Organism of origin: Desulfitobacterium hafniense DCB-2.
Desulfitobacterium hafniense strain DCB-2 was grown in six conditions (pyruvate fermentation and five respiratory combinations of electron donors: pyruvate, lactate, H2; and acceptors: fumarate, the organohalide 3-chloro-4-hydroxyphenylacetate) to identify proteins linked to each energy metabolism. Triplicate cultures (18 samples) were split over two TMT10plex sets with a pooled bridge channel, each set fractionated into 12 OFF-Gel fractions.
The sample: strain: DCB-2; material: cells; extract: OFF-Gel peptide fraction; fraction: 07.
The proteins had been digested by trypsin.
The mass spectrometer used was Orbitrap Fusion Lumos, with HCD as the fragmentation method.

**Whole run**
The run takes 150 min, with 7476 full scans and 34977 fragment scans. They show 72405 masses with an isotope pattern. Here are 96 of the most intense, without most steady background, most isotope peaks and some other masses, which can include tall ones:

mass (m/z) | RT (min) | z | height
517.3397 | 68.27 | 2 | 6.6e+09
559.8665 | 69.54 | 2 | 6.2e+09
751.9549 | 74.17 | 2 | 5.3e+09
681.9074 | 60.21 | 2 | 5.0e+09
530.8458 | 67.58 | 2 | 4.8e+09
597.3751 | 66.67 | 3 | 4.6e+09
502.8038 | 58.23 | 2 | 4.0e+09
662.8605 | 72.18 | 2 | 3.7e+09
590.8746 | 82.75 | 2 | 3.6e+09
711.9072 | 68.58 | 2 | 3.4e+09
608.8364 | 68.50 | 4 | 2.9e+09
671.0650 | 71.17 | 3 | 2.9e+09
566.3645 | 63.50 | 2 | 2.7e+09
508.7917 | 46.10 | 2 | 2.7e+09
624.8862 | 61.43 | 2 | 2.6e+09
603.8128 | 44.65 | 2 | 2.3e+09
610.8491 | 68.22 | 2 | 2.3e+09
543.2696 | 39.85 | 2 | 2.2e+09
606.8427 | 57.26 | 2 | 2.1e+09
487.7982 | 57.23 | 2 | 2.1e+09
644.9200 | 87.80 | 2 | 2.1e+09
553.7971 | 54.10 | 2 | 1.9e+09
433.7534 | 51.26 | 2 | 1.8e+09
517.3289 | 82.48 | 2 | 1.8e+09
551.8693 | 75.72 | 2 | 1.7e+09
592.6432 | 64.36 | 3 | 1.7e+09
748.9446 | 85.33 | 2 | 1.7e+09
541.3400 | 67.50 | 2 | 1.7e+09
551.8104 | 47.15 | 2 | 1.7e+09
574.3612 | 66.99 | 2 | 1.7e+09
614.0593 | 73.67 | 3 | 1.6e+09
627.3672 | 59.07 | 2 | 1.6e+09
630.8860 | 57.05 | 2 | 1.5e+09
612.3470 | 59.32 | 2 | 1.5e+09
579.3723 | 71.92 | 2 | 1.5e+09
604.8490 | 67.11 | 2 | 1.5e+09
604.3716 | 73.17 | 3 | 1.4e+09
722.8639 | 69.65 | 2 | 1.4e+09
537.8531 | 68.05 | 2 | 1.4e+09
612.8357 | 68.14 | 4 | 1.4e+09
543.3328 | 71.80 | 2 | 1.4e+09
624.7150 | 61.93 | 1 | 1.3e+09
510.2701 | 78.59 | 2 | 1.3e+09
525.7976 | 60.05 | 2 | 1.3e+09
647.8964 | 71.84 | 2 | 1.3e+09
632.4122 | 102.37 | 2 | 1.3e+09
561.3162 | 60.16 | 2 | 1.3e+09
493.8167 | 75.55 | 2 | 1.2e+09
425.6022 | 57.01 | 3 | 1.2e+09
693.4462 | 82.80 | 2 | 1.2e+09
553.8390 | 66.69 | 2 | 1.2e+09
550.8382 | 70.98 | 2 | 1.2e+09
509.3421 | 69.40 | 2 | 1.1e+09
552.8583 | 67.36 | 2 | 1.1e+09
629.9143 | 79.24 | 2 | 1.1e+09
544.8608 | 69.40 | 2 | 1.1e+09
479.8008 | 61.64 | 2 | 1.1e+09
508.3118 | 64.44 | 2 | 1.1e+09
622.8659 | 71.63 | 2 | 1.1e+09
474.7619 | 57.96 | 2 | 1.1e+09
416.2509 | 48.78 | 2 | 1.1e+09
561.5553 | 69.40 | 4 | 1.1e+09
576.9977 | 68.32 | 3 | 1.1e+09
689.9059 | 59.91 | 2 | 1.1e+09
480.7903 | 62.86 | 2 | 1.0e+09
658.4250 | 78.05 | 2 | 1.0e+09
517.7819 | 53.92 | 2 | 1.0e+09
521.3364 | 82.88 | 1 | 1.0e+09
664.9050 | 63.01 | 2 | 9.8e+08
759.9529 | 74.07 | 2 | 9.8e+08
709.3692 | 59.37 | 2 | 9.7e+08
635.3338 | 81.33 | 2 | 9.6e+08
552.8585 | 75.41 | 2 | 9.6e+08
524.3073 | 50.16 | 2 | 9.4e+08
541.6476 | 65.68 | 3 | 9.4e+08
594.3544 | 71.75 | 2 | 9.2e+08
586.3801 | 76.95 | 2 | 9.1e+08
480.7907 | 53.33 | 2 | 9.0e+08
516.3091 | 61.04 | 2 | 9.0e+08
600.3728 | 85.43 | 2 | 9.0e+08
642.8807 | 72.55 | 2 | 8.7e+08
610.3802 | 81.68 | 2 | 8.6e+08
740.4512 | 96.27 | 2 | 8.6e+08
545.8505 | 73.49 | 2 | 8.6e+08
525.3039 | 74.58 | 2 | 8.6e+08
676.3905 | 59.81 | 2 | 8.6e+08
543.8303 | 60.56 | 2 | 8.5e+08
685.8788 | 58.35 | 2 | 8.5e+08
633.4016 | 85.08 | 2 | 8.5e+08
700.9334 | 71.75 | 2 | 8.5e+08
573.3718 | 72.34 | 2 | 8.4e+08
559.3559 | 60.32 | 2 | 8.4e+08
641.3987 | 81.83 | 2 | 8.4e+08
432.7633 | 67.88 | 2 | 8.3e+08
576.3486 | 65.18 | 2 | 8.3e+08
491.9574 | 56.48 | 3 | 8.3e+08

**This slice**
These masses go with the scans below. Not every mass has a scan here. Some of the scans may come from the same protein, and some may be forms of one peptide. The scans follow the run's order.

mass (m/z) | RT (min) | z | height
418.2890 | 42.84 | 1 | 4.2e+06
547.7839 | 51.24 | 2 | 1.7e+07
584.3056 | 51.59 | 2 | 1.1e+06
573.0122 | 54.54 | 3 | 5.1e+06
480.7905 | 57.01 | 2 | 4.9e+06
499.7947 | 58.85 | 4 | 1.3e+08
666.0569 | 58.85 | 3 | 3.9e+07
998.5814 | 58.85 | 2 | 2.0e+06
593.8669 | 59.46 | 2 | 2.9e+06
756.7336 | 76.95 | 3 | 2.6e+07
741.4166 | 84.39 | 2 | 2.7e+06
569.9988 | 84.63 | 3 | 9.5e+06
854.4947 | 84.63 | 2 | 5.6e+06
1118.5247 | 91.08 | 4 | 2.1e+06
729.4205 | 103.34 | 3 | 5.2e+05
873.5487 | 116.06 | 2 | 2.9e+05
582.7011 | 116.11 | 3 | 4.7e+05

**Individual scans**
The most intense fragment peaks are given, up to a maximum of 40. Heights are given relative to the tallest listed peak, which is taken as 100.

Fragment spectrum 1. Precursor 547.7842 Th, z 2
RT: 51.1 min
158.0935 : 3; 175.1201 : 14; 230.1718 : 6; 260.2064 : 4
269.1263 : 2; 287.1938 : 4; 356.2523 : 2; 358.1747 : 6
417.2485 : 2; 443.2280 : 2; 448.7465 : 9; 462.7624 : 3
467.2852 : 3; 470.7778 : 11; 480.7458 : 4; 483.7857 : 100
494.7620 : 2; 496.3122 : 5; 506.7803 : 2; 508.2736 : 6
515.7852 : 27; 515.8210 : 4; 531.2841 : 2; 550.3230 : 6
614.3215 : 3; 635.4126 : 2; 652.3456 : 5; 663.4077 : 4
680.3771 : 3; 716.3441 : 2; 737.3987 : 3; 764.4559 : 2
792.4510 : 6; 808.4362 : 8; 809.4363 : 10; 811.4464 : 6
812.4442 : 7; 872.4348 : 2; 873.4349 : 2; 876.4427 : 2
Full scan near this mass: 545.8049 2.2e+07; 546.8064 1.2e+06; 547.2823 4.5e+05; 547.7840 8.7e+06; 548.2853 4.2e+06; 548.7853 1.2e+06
Annotation: y1-NH3 (158.0935) | y1 (175.1201) | cleaved tag (230.1718) | b1 (287.1938) | a2 (356.2523) | y3 (417.2485) | b3-CH4SO (467.2852) | precursor-CH4SO++ (515.7852) | b3 (531.2841) | b4-CH4SO (614.3215)
Candidate: [TMT6plex]-GPM[Oxidation]M[Oxidation]LER (confidence 0.90)

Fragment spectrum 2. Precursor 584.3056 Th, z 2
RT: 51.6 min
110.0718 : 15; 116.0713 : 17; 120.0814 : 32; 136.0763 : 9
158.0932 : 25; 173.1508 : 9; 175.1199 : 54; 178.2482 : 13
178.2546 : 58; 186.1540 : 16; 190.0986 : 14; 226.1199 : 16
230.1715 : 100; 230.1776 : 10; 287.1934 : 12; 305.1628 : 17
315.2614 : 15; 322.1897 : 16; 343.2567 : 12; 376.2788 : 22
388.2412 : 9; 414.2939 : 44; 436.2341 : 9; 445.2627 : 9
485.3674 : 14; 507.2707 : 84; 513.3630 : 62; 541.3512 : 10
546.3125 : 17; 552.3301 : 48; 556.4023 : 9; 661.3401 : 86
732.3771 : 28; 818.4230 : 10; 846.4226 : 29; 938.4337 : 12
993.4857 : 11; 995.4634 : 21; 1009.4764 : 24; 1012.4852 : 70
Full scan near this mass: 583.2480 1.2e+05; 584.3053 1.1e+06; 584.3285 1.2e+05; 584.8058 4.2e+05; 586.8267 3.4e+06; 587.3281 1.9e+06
Annotation: immonium F (120.0814) | y1-NH3 (158.0932) | y1 (175.1199) | cleaved tag (230.1715) | b1 (287.1934) | y2-NH3 (305.1628) | y2 (322.1897) | b2 (388.2412) | y3 (436.2341) | b3 (445.2627) | y4 (507.2707) | b4 (546.3125) | b5 (661.3401) | b6 (732.3771) | a7 (818.4230) | b7 (846.4226) | b8 (993.4857)
Candidate: [TMT6plex]-GTGTDANFR (confidence 0.99)

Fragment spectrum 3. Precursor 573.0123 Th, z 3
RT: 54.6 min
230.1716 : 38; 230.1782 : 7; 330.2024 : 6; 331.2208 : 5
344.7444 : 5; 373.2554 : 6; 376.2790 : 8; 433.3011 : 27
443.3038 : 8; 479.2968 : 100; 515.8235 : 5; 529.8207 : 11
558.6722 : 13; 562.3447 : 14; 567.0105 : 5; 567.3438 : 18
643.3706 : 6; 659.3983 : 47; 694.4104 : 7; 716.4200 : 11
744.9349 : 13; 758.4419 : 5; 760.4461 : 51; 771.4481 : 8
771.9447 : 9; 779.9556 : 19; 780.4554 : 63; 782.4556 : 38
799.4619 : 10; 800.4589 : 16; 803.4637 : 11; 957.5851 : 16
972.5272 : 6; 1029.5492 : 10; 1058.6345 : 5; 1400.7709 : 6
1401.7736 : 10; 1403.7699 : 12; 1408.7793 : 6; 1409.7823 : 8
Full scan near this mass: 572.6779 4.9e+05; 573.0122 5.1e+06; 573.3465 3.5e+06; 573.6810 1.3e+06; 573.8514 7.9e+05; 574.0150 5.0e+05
Annotation: cleaved tag (230.1716) | y4++ (330.2024) | b1 (331.2208) | b2++ (344.7444) | b3++ (373.2554) | y1 (376.2790) | y2 (433.3011) | b5++ (479.2968) | b6++ (529.8207) | y3 (562.3447) | precursor-H2O+++ (567.0105) | y4 (659.3983) | y5 (760.4461) | b5 (957.5851) | y7 (972.5272) | y8 (1029.5492) | b6 (1058.6345)
Candidate: [TMT6plex]-TK[TMT6plex]GPDTPEGK[TMT6plex] (confidence 0.99)

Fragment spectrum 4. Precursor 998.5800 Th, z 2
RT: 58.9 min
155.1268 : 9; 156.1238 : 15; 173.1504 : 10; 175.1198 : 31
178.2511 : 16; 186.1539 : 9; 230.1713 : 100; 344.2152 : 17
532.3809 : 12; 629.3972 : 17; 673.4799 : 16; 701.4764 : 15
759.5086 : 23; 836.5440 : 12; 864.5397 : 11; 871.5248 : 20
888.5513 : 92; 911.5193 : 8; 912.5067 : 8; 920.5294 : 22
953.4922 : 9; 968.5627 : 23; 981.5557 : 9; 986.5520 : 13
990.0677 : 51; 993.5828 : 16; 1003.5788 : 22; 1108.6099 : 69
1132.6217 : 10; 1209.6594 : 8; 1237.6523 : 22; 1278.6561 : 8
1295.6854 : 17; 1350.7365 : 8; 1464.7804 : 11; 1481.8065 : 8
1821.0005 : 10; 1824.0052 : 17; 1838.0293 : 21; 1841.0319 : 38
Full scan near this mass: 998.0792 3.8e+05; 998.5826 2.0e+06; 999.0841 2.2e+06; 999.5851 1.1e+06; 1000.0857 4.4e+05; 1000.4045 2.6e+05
Annotation: y1 (175.1198) | cleaved tag (230.1713) | b1 (344.2152) | y2 (532.3809) | y3-NH3 (629.3972) | a2 (673.4799) | b2 (701.4764) | y4 (759.5086) | a3 (836.5440) | b3 (864.5397) | y5-NH3 (871.5248) | y5 (888.5513) | b9++ (911.5193) | y6-NH3 (986.5520) | precursor-NH3++ (990.0677) | b4 (993.5828) | y6 (1003.5788) | b5 (1108.6099) | y7 (1132.6217) | a6 (1209.6594) | b6 (1237.6523) | y8-NH3 (1278.6561) | y8 (1295.6854) | b7 (1350.7365) | b8 (1464.7804)
Candidate: [TMT6plex]-NK[TMT6plex]YEDEINK[TMT6plex]R (confidence 0.99)

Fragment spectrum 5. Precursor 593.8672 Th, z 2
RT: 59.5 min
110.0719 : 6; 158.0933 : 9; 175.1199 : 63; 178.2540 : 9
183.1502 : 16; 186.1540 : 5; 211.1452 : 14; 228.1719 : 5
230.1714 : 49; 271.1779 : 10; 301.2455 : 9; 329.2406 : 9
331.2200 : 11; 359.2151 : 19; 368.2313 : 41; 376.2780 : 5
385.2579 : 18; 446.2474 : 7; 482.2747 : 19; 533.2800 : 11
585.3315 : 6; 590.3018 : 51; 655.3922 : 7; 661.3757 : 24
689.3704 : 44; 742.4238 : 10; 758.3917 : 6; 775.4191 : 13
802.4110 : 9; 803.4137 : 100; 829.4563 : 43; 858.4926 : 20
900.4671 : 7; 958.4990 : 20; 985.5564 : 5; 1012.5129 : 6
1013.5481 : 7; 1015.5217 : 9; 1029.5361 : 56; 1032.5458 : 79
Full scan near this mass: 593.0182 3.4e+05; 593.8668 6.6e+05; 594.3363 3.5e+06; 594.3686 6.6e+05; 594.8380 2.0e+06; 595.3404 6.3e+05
Annotation: none
Candidate: unidentified
Seems to contain ions of: [TMT6plex]-ESSGVNPLR/2 at m/z 594.34, with y1 (175.1199) | y3 (385.2579) | b2 (446.2474) | b3 (533.2800) | b4 (590.3018) | y6 (655.3922) | b5 (689.3704) | y7 (742.4238) | b6 (803.4137) | y8 (829.4563) | b7 (900.4671) | b8 (1013.5481)

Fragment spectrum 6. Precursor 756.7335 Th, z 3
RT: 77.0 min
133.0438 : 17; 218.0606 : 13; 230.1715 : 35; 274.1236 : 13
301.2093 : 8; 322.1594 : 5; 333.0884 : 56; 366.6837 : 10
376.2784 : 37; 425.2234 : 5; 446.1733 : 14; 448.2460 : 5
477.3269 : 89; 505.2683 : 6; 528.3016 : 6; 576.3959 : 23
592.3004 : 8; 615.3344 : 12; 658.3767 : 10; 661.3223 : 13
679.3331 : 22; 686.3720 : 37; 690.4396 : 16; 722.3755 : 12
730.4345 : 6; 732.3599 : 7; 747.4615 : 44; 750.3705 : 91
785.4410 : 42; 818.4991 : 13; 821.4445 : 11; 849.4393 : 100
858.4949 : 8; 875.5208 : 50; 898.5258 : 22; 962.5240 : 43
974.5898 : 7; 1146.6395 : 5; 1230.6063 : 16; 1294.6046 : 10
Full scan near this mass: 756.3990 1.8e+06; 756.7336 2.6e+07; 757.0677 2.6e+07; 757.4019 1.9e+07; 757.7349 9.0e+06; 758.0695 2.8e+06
Annotation: immonium C(cam) (133.0438) | internal C[Carbamidomethyl]G (218.0606) | cleaved tag (230.1715) | internal LC[Carbamidomethyl] (274.1236) | b1 (301.2093) | internal C[Carbamidomethyl]GD (333.0884) | y1 (376.2784) | internal LC[Carbamidomethyl]GD (446.1733) | b2 (448.2460) | y2 (477.3269) | b3 (505.2683) | b4-CH4SO (528.3016) | y3 (576.3959) | b4 (592.3004) | b5-CH4SO (615.3344) | b5-H2O (661.3223) | b5 (679.3331) | b6-CH4SO (686.3720) | y4 (690.4396) | a6 (722.3755) | y5-NH3 (730.4345) | b6-H2O (732.3599) | y5 (747.4615) | b6 (750.3705) | b7-CH4SO (785.4410) | y6 (818.4991) | a7 (821.4445) | b7 (849.4393) | y7-NH3 (858.4949) | y7 (875.5208) | b8-CH4SO (898.5258) | b8 (962.5240) | y8 (974.5898) | y10 (1146.6395) | b11-CH4SO (1230.6063) | b11 (1294.6046)
Candidate: [TMT6plex]-AM[Oxidation]GSSAVLC[Carbamidomethyl]GDVGAGNVTK[TMT6plex] (confidence 0.99)

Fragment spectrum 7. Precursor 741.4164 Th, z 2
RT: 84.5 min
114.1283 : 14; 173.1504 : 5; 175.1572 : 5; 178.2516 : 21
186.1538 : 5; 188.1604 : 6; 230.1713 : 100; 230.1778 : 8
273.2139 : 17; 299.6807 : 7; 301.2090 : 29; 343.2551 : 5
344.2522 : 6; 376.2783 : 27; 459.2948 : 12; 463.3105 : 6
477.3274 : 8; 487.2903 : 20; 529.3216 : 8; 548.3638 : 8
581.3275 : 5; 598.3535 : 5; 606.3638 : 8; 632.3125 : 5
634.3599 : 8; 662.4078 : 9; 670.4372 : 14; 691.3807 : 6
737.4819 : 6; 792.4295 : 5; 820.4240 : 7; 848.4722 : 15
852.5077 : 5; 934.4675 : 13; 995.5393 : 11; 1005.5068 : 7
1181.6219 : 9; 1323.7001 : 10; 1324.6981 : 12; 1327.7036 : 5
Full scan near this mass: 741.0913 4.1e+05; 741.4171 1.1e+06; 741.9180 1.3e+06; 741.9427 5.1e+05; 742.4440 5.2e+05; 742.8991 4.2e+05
Annotation: cleaved tag (230.1713) | a1 (273.2139) | b1 (301.2090) | y1 (376.2783) | a2 (459.2948) | y2 (477.3274) | b2 (487.2903) | y3 (548.3638) | a3 (606.3638) | b3 (634.3599) | y4 (662.4078) | b4 (691.3807) | a5 (792.4295) | b5 (820.4240) | y6 (848.4722) | b6 (934.4675) | y7 (995.5393) | b7 (1005.5068) | y8 (1181.6219)
Candidate: [TMT6plex]-AWFGENATK[TMT6plex] (confidence 0.99)

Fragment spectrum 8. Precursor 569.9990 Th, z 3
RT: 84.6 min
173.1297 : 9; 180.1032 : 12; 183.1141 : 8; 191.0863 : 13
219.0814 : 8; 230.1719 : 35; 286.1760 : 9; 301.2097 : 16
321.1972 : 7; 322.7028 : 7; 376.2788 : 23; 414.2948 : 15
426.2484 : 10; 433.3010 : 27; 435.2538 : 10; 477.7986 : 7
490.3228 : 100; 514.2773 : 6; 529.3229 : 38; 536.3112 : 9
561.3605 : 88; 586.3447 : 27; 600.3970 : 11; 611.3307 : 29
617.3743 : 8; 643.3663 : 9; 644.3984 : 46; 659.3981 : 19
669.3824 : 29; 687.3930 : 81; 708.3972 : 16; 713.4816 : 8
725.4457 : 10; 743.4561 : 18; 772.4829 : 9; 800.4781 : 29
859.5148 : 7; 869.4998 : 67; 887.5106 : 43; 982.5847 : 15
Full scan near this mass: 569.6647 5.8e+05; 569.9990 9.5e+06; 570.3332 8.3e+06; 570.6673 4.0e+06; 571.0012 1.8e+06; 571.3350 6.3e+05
Annotation: internal M[Oxidation]A-CO (191.0863) | internal M[Oxidation]A (219.0814) | cleaved tag (230.1719) | b1 (301.2097) | y1 (376.2788) | b2 (414.2948) | y2 (433.3010) | y3 (490.3228) | b3 (529.3229) | y4 (561.3605) | b4 (586.3447) | y5-CH4SO (644.3984) | a5 (659.3981) | b5-H2O (669.3824) | b5 (687.3930) | y5 (708.3972) | a6 (772.4829) | b6 (800.4781) | a7 (859.5148) | b7-H2O (869.4998) | b7 (887.5106) | b8-H2O (982.5847)
Candidate: [TMT6plex]-AIDGTLSIM[Oxidation]AGGK[TMT6plex] (confidence 0.99)

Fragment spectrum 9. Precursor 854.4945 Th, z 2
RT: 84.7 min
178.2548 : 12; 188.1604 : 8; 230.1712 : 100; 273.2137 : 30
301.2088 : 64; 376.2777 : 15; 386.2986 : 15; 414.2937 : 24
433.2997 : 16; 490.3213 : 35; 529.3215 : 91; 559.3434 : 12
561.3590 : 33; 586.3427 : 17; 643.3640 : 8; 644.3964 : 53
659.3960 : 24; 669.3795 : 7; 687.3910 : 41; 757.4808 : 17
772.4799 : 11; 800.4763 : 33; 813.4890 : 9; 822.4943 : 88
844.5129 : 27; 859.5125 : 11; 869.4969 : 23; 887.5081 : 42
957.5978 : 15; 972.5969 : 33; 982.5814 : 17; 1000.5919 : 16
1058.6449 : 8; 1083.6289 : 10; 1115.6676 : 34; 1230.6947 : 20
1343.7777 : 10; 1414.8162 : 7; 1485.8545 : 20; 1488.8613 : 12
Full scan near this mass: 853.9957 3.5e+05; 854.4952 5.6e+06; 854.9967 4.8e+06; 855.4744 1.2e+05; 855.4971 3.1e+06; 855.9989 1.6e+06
Same neutral mass as scan 8, in a different charge state and at about the same time. The peaks in common include scan 8's b4, b5, b6, b7, y1, y2, y3 and y4.
Annotation: cleaved tag (230.1712) | a1 (273.2137) | b1 (301.2088) | y1 (376.2777) | a2 (386.2986) | b2 (414.2937) | y2 (433.2997) | y3 (490.3213) | b3 (529.3215) | y4 (561.3590) | b4 (586.3427) | y5-CH4SO (644.3964) | a5 (659.3960) | b5-H2O (669.3795) | b5 (687.3910) | y6-CH4SO (757.4808) | a6 (772.4799) | b6 (800.4763) | precursor-CH4SO++ (822.4943) | y7-CH4SO (844.5129) | a7 (859.5125) | b7-H2O (869.4969) | b7 (887.5081) | y8-CH4SO (957.5978) | a8 (972.5969) | b8-H2O (982.5814) | b8 (1000.5919) | y9-CH4SO (1058.6449) | b9-CH4SO (1083.6289) | y10-CH4SO (1115.6676) | y11-CH4SO (1230.6947) | y12-CH4SO (1343.7777)
Candidate: [TMT6plex]-AIDGTLSIM[Oxidation]AGGK[TMT6plex] (confidence 0.99)

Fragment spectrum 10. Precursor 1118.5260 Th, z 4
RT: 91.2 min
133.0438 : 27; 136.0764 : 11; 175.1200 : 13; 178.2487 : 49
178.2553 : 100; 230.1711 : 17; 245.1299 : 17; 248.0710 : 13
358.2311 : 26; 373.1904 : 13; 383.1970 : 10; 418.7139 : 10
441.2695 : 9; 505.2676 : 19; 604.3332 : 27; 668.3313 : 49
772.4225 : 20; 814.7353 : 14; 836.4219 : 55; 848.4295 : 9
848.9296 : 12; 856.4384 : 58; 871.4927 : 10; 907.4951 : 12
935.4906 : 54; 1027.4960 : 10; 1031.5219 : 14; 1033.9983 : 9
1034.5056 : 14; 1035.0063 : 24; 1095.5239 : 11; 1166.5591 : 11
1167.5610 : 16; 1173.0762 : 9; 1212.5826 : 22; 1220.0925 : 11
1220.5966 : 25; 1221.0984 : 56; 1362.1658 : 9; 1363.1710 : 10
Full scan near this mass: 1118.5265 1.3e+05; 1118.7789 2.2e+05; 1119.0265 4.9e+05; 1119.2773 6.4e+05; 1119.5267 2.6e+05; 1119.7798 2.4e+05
Annotation: none
Candidate: no peptide assigned

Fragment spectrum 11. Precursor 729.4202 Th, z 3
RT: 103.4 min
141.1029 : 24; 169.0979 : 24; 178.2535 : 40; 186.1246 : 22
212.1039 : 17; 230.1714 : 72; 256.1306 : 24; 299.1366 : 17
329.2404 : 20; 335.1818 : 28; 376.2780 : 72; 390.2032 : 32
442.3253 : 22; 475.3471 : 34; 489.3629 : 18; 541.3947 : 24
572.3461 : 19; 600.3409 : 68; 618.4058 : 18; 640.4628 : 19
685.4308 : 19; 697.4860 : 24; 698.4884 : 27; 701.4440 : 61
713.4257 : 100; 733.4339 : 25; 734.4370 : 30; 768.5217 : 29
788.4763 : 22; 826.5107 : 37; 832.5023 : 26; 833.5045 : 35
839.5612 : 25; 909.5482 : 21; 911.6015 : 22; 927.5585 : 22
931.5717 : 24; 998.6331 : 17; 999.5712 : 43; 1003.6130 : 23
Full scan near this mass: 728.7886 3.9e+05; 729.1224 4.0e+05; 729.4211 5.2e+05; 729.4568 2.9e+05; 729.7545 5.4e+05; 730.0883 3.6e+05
Annotation: internal PN (212.1039) | cleaved tag (230.1714) | internal PNS (299.1366) | y1 (376.2780) | b1 (390.2032) | y2 (475.3471) | a3 (572.3461) | b3 (600.3409) | a4 (685.4308) | y4 (701.4440) | b4 (713.4257) | y5 (788.4763) | b5 (826.5107) | b6-H2O (909.5482) | b6 (927.5585) | y7 (999.5712)
Candidate: [TMT6plex]-C[Carbamidomethyl]PLIITM[Oxidation]LPNSPQ[Deamidated]VK[TMT6plex] (confidence 0.98)

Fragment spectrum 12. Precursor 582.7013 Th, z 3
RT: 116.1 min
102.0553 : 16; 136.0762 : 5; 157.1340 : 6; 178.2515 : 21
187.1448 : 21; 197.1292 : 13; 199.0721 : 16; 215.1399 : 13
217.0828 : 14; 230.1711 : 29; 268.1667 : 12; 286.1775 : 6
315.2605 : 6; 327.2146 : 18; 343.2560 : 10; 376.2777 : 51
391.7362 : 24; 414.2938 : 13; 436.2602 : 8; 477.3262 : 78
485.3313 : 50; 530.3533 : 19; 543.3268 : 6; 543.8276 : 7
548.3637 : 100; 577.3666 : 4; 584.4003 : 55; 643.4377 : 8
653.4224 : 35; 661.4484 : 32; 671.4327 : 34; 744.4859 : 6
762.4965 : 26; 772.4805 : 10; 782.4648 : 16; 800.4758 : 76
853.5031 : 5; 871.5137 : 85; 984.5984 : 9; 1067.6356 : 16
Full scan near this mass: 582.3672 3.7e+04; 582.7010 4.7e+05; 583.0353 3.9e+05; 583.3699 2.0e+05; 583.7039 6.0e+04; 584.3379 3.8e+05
Annotation: immonium E (102.0553) | internal LT-CO (187.1448) | internal LT-H2O (197.1292) | internal SE-H2O (199.0721) | internal LT (215.1399) | internal SE (217.0828) | cleaved tag (230.1711) | internal ALT-H2O (268.1667) | internal ALT (286.1775) | a1 (315.2605) | b1 (343.2560) | y1 (376.2777) | b2 (414.2938) | y2 (477.3262) | b3 (485.3313) | y3-H2O (530.3533) | y3 (548.3637) | b4 (584.4003) | y4-H2O (643.4377) | b5-H2O (653.4224) | y4 (661.4484) | b5 (671.4327) | y5-H2O (744.4859) | y5 (762.4965) | a6 (772.4805) | b6-H2O (782.4648) | b6 (800.4758) | b7-H2O (853.5031) | b7 (871.5137) | b8 (984.5984) | b9-H2O (1067.6356)
Candidate: [TMT6plex]-IAAVSEALTLATK[TMT6plex] (confidence 0.99)

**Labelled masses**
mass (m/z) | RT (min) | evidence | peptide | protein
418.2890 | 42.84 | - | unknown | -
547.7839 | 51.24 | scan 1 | [TMT6plex]-GPM[Oxidation]M[Oxidation]LER | 2-hydroxy-3-oxopropionate reductase (B8G116)
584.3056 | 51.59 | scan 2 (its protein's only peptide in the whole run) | [TMT6plex]-GTGTDANFR | Catalase (B8G267) (rests on one peptide)
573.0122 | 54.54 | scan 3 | [TMT6plex]-TK[TMT6plex]GPDTPEGK[TMT6plex] | Formate dehydrogenase, alpha subunit (B8FUK6)
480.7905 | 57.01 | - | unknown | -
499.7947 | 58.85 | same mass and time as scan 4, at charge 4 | [TMT6plex]-NK[TMT6plex]YEDEINK[TMT6plex]R | KRT1 of Homo sapiens (or a close relative), a contaminant
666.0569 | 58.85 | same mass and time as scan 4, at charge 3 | [TMT6plex]-NK[TMT6plex]YEDEINK[TMT6plex]R | KRT1 of Homo sapiens (or a close relative), a contaminant
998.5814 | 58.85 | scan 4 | [TMT6plex]-NK[TMT6plex]YEDEINK[TMT6plex]R | KRT1 of Homo sapiens (or a close relative), a contaminant
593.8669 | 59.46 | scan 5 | unknown | -
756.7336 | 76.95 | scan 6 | [TMT6plex]-AM[Oxidation]GSSAVLC[Carbamidomethyl]GDVGAGNVTK[TMT6plex] | 2-hydroxy-3-oxopropionate reductase (B8G116)
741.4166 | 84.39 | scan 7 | [TMT6plex]-AWFGENATK[TMT6plex] | Formate dehydrogenase, alpha subunit (B8FUK6)
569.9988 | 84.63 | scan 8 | [TMT6plex]-AIDGTLSIM[Oxidation]AGGK[TMT6plex] | 2-hydroxy-3-oxopropionate reductase (B8G116)
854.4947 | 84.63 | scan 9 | [TMT6plex]-AIDGTLSIM[Oxidation]AGGK[TMT6plex] | 2-hydroxy-3-oxopropionate reductase (B8G116)
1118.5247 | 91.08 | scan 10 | unknown | -
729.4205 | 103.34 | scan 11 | [TMT6plex]-C[Carbamidomethyl]PLIITM[Oxidation]LPNSPQ[Deamidated]VK[TMT6plex] | 2-hydroxy-3-oxopropionate reductase (B8G116)
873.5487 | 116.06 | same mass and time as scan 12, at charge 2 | [TMT6plex]-IAAVSEALTLATK[TMT6plex] | 2-hydroxy-3-oxopropionate reductase (B8G116)
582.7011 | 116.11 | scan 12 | [TMT6plex]-IAAVSEALTLATK[TMT6plex] | 2-hydroxy-3-oxopropionate reductase (B8G116)

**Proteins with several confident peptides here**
- Scans 1, 6, 8, 9, 11 and 12: 5 peptides of 2-hydroxy-3-oxopropionate reductase (Dhaf_1173, B8G116). These scans cover residues 57-71, 127-139, 152-170, 181-193 and 219-225 of its 296 residues.
- Scans 3 and 7: 2 peptides of Formate dehydrogenase, alpha subunit (Dhaf_4271, B8FUK6). These scans cover residues 489-497 and 789-798 of its 1016 residues.